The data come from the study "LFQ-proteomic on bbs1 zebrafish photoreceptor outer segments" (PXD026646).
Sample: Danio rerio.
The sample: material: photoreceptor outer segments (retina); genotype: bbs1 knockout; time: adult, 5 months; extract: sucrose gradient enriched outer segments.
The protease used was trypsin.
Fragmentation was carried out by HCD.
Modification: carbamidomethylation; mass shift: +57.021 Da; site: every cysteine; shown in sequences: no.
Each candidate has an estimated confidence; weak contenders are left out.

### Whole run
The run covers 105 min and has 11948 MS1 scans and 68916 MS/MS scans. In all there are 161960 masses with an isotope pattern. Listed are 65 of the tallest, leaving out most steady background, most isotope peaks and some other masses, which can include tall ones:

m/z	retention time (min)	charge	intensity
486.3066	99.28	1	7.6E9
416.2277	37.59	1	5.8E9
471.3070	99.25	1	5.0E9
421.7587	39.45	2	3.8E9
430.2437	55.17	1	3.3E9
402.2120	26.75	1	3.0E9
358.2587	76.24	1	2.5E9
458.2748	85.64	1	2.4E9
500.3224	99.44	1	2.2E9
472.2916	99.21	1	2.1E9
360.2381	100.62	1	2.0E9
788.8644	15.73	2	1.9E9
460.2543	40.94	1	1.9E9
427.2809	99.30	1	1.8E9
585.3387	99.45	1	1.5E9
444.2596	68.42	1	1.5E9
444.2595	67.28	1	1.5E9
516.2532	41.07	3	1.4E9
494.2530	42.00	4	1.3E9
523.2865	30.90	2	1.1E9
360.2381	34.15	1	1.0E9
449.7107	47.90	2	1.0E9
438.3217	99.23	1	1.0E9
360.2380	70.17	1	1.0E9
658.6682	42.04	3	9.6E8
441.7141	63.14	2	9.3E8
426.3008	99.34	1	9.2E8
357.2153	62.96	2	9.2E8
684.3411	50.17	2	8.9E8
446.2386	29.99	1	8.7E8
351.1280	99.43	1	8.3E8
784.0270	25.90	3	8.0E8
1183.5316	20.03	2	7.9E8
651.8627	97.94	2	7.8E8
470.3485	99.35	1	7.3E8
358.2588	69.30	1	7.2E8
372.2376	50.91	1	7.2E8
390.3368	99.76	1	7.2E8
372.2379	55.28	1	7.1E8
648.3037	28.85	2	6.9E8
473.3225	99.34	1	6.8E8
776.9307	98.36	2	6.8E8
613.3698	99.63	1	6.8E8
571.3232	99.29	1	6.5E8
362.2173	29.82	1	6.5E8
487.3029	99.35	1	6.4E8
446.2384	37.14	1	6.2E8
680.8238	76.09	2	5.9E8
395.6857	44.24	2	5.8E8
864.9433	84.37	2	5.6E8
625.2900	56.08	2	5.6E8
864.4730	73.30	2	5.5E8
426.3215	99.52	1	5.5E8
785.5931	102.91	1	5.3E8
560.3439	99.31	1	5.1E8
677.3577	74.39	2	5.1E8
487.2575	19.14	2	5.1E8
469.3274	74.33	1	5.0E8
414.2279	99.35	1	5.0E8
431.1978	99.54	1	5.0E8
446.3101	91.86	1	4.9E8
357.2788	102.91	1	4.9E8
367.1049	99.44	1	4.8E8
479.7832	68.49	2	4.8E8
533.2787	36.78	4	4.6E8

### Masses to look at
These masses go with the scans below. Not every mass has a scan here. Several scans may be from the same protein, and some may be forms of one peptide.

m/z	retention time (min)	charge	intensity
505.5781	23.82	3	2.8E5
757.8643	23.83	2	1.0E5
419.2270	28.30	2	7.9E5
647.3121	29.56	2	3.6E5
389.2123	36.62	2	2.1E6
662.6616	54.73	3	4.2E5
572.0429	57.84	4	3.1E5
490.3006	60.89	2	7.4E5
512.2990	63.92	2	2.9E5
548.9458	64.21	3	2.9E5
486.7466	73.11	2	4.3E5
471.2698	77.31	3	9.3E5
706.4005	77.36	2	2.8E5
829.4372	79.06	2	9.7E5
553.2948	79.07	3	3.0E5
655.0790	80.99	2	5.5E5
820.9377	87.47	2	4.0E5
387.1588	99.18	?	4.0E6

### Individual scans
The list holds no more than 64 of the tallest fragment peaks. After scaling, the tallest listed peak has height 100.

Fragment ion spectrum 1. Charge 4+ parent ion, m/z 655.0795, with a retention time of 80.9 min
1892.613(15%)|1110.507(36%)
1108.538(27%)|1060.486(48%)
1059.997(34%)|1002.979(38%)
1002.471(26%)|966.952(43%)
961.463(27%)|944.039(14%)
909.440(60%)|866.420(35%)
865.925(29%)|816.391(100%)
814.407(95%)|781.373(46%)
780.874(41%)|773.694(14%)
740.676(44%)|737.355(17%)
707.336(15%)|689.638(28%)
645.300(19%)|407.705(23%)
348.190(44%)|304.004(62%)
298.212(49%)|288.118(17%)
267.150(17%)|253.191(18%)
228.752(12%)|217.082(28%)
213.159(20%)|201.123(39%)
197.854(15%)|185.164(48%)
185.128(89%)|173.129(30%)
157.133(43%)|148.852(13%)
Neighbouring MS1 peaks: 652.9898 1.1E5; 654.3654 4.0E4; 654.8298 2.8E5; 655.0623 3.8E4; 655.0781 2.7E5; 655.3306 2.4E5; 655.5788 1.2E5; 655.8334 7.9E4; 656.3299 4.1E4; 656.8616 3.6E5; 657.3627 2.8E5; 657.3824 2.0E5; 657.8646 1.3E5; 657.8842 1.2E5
Likeliest peptide: LALVTDADSVASALHSETPDRYER with an M+1 precursor
P(correct): 99%
Peak labels:
157.133,a2
173.129,VT-CO internal
185.128,b2
185.164,LV-CO internal
201.123,VT internal
213.159,LV internal
217.082,TD internal
288.118,TDA internal
298.212,b3
645.300,y10++
737.355,y12++
740.676,y20+++
773.694,y21+++
780.874,y13++
781.373,y13++ isotope
816.391,y14++
865.925,y15++
866.420,y15++ isotope
909.440,y16++
966.952,y17++
1002.471,y18++
1002.979,y18++ isotope
1059.997,y19++
1110.507,y20++

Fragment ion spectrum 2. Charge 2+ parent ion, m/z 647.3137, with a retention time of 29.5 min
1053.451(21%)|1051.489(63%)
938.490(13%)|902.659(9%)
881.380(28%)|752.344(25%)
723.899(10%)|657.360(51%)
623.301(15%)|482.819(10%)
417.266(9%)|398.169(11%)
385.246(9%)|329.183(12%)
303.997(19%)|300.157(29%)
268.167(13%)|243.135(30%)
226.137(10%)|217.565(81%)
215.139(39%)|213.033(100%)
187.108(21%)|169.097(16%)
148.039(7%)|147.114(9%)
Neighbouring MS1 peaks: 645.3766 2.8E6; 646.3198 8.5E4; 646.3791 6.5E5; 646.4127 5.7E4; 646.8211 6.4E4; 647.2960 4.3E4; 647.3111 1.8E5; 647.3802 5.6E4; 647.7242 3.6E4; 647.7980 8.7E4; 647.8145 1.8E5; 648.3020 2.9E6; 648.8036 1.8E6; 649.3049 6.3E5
Likeliest peptide: LEGLEETGSGSSK
P(correct): 99%
Peak labels:
147.114,y1
215.139,a2
243.135,b2
300.157,b3
623.301,y7
752.344,y8
881.380,y9
1051.489,y11

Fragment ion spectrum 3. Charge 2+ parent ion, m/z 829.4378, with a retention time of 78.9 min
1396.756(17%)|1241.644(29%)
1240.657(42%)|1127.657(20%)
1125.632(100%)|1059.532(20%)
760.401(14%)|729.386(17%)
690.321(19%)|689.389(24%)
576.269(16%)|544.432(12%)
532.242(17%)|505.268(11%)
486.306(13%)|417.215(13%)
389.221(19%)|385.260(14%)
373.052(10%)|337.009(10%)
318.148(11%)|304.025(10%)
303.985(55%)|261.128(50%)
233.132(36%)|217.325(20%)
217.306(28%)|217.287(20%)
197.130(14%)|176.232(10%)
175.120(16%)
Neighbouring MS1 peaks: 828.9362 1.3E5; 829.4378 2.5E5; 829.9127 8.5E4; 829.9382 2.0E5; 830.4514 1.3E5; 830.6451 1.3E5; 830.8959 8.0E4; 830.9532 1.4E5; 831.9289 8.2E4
Likeliest peptide: M[Oxidation]LGVDPSLVQDTPLR with an M+1 precursor
P(correct): 99%
Peak labels:
175.120,y1
197.130,b2-CH4SO
233.132,a2
261.128,b2
318.148,b3
385.260,y3
389.221,a4
417.215,b4
486.306,y4
532.242,b5
729.386,y6
1125.632,y10
1240.657,y11
1396.756,y13

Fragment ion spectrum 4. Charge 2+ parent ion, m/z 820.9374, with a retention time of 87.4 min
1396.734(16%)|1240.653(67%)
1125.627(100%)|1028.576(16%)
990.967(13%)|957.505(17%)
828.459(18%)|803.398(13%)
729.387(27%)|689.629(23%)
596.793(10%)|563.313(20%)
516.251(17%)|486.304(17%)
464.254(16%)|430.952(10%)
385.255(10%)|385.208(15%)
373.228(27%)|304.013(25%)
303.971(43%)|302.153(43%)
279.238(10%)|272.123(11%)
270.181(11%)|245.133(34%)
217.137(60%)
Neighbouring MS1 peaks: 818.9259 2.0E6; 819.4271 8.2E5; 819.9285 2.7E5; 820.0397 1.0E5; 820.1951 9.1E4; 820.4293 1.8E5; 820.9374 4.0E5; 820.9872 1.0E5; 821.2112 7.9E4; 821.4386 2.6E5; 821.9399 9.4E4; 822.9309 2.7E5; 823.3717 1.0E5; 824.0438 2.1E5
Likeliest peptide: MLGVDPSLVQDTPLR
P(correct): 99%
Peak labels:
217.137,a2
245.133,b2
270.181,LGV internal
272.123,GVD internal
302.153,b3
385.208,LGVD internal
385.255,y3
486.304,y4
516.251,b5
563.313,y10++
729.387,y6
828.459,y7
1028.576,y9
1125.627,y10
1240.653,y11
1396.734,y13

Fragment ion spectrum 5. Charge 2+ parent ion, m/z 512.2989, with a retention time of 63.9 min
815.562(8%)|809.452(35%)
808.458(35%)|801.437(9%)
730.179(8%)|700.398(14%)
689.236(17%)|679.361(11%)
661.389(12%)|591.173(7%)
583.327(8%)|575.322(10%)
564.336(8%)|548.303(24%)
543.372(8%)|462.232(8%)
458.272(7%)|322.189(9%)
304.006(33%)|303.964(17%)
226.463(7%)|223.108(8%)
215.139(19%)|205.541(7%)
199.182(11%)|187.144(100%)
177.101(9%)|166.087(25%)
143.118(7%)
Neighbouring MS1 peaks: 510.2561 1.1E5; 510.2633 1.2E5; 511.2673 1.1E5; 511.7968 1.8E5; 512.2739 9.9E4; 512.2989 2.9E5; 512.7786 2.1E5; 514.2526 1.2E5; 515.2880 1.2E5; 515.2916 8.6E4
Likeliest peptide: TLFISNISK with an M+1 precursor
P(correct): 75%
Peak labels:
187.144,a2
215.139,b2
322.189,y6-H2O++
462.232,FISN internal
548.303,y5
661.389,y6
808.458,y7

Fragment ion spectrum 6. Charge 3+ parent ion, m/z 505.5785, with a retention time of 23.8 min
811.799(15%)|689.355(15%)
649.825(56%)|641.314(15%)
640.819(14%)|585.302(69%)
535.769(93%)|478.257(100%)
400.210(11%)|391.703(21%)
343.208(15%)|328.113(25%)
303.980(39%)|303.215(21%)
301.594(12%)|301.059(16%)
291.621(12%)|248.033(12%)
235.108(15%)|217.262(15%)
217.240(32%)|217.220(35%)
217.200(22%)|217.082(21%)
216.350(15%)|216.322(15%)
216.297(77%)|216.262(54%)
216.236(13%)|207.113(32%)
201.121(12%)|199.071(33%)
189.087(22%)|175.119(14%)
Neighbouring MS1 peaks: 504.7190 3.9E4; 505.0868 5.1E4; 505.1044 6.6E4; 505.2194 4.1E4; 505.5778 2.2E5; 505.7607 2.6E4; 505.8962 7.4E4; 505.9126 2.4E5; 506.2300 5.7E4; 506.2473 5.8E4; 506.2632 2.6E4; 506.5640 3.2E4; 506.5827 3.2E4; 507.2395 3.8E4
Likeliest peptide: DTEVDGVENGRPAR
P(correct): 99%
Peak labels:
175.119,y1
189.087,a2
199.071,b2-H2O
217.082,b2
328.113,b3-H2O
343.208,y3
391.703,y7-NH3++
400.210,y7++
478.257,y9++
535.769,y10++
585.302,y11++
640.819,y12-H2O++
641.314,y12-NH3++
649.825,y12++

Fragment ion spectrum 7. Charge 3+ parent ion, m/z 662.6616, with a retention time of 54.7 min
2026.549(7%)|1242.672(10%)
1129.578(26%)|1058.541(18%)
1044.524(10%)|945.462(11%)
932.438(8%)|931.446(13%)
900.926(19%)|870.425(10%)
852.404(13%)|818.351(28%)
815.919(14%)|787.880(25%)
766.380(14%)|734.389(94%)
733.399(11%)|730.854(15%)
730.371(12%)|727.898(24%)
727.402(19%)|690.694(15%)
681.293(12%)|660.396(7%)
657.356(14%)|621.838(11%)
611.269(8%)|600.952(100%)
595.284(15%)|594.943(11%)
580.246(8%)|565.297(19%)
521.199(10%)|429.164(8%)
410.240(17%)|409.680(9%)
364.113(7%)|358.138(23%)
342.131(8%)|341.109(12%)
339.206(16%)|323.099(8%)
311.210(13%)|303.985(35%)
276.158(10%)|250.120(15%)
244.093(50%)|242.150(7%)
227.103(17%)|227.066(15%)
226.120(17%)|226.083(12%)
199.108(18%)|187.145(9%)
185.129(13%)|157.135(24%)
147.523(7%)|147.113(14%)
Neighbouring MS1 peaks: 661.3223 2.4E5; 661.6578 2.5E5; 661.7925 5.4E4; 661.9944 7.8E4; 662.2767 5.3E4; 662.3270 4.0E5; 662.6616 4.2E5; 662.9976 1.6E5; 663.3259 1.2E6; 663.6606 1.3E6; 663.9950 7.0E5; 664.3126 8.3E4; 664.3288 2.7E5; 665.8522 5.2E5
Likeliest peptide: LAPEDSTVQLIHTGCTDK with an M+1 precursor
P(correct): 99%
Peak labels:
147.113,y1
157.135,a2
185.129,b2
342.131,PED internal
409.680,y7++
429.164,PEDS internal
580.246,y5
595.284,b6-H2O
681.293,y6
730.371,y13++
787.880,y14++
818.351,y7
852.404,y15++
900.926,y16++
931.446,y8
1044.524,y9

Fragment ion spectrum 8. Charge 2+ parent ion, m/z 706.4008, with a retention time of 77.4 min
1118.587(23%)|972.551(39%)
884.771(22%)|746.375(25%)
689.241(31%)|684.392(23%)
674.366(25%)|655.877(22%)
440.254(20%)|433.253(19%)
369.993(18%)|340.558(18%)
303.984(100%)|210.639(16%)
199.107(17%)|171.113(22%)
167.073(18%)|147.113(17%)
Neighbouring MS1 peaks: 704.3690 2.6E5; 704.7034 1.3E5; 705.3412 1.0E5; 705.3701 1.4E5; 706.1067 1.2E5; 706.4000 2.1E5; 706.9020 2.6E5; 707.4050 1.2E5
Likeliest peptide: TPIQLLHEYGIK
P(correct): 90%
Peak labels:
147.113,y1
171.113,a2
199.107,b2
440.254,b4
655.877,y11++
746.375,y6
972.551,y8

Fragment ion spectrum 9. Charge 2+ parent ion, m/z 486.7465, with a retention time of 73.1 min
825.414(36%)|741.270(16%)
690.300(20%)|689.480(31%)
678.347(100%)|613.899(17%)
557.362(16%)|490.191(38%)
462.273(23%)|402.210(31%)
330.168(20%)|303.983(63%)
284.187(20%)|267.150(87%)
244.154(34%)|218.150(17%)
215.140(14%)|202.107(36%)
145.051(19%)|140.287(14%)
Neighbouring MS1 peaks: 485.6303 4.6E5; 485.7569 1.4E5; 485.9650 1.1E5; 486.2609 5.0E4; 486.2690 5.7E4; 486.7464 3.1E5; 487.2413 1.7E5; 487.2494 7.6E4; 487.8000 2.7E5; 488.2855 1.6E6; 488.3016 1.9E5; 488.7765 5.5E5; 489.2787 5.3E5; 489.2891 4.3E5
Likeliest peptide: FFTDLMAK
P(correct): 99%
Peak labels:
218.150,y2
267.150,a2
330.168,TDL internal
462.273,y4
678.347,y6
825.414,y7

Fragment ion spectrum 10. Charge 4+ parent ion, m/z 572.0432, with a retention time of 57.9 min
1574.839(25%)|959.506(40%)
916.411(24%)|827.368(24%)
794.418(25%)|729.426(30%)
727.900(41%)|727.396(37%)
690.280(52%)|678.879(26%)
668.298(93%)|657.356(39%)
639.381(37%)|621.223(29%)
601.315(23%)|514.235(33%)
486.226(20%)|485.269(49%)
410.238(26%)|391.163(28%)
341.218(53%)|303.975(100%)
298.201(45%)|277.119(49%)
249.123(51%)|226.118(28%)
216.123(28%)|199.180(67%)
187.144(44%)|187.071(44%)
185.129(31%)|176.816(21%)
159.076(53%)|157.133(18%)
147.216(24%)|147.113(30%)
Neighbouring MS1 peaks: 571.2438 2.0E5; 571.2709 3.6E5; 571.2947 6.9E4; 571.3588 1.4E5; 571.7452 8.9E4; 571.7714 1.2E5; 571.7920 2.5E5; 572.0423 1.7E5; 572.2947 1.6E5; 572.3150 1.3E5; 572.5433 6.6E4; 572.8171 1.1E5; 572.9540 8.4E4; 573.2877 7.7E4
Likeliest peptide: unknown

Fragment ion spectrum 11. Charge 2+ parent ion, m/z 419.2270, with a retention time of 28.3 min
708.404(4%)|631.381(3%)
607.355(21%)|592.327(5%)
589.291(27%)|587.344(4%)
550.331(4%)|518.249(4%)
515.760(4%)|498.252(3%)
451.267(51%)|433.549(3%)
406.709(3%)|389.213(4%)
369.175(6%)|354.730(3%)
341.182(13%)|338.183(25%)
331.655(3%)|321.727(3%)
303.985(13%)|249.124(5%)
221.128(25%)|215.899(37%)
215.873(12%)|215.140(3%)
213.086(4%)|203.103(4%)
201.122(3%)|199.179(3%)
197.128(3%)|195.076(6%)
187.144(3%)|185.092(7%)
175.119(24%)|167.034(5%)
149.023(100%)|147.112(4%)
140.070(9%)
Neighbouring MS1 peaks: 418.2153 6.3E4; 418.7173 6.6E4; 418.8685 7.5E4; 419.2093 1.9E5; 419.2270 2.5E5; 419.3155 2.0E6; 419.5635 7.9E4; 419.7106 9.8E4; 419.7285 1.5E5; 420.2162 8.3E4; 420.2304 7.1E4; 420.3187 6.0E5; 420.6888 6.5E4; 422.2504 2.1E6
Likeliest peptide: ETGVIYR
P(correct): 99%
Peak labels:
175.119,y1
203.103,a2
213.086,b2-H2O
338.183,y2
369.175,b4-H2O
451.267,y3
550.331,y4
607.355,y5
708.404,y6

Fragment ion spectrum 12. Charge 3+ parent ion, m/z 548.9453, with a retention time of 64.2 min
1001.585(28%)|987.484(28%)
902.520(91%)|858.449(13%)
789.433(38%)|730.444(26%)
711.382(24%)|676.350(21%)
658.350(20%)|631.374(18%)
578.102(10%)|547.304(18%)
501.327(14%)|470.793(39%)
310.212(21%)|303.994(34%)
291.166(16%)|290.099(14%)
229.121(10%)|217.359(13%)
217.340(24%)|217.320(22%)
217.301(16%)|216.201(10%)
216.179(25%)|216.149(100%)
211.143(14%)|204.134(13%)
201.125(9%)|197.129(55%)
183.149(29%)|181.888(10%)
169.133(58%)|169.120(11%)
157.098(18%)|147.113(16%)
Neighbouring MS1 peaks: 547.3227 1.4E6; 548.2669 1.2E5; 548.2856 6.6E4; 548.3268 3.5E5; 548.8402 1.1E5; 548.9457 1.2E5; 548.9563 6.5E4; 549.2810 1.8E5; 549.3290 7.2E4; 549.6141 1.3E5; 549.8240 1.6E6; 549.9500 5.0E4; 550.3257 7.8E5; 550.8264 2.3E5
Likeliest peptide: GVSSDLVEFPHVSSGK
P(correct): 90%
Peak labels:
147.113,y1
157.098,b2
204.134,y2
291.166,y3
658.350,b7
711.382,y7
858.449,y8
987.484,y9

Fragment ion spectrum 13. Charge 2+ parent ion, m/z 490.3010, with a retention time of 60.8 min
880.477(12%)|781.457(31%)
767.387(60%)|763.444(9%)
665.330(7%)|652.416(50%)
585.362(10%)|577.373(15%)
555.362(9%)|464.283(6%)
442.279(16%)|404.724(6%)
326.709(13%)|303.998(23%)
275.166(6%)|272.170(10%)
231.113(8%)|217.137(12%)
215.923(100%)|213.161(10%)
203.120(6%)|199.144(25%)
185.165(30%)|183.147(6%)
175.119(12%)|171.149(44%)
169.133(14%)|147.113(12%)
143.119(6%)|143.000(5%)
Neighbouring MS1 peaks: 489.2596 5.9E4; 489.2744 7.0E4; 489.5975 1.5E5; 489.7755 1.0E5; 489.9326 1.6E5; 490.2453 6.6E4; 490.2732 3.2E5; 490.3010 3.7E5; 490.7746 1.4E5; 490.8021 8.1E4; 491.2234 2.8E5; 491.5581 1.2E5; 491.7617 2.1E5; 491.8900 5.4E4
Likeliest peptide: VVEPLGLPR
P(correct): 99%
Peak labels:
171.149,a2
175.119,y1
199.144,b2
272.170,y2
326.709,y6++
442.279,y4
555.362,y5
652.416,y6
763.444,y7-H2O
781.457,y7

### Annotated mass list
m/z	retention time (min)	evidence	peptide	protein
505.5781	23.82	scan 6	DTEVDGVENGRPAR	tmem63bb
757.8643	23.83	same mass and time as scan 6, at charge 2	DTEVDGVENGRPAR	tmem63bb
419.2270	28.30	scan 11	ETGVIYR	spryd4
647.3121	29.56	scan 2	LEGLEETGSGSSK	prkra
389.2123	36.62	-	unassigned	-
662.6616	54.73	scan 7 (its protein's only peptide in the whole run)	LAPEDSTVQLIHTGCTDK with an M+1 precursor	slc16a2 (rests on one peptide)
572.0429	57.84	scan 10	unassigned	-
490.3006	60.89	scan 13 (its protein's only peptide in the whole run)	VVEPLGLPR	slc16a2 (rests on one peptide)
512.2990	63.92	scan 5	TLFISNISK with an M+1 precursor (uncertain)	tmem63bb, if the peptide is right
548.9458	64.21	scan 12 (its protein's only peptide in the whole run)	GVSSDLVEFPHVSSGK	f3a (rests on one peptide)
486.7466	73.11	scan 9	FFTDLMAK	tmem63bb
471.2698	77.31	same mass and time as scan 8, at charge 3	TPIQLLHEYGIK	prkra
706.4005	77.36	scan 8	TPIQLLHEYGIK	prkra
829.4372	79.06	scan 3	M[Oxidation]LGVDPSLVQDTPLR with an M+1 precursor	spryd4
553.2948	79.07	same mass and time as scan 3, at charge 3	M[Oxidation]LGVDPSLVQDTPLR with an M+1 precursor	spryd4
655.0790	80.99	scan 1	LALVTDADSVASALHSETPDRYER with an M+1 precursor	tmem63bb
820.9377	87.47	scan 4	MLGVDPSLVQDTPLR	spryd4
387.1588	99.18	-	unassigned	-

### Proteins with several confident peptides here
- Scans 1, 6 and 9: 3 peptides of Transmembrane protein 63Bb isoform X4 (tmem63bb, A0AC58GR10). These scans cover residues 74-97, 286-293 and 736-749 of its 817 residues. Scan 5 may belong here too.
- Scans 2 and 8: 2 peptides of Interferon-inducible double-stranded RNA-dependent protein kinase activator A homolog (prkra, B0V3F8). These scans cover residues 10-21 and 138-150 of its 282 residues.
- Scans 3, 4 and 11: 2 peptides of SPRY domain-containing 4 (spryd4, Q6DGK7). These scans cover residues 64-85 of its 223 residues.
- Scans 7 and 13: 2 peptides of Monocarboxylate transporter 8 (slc16a2, G8XYX6). These scans cover residues 38-55 and 231-239 of its 526 residues.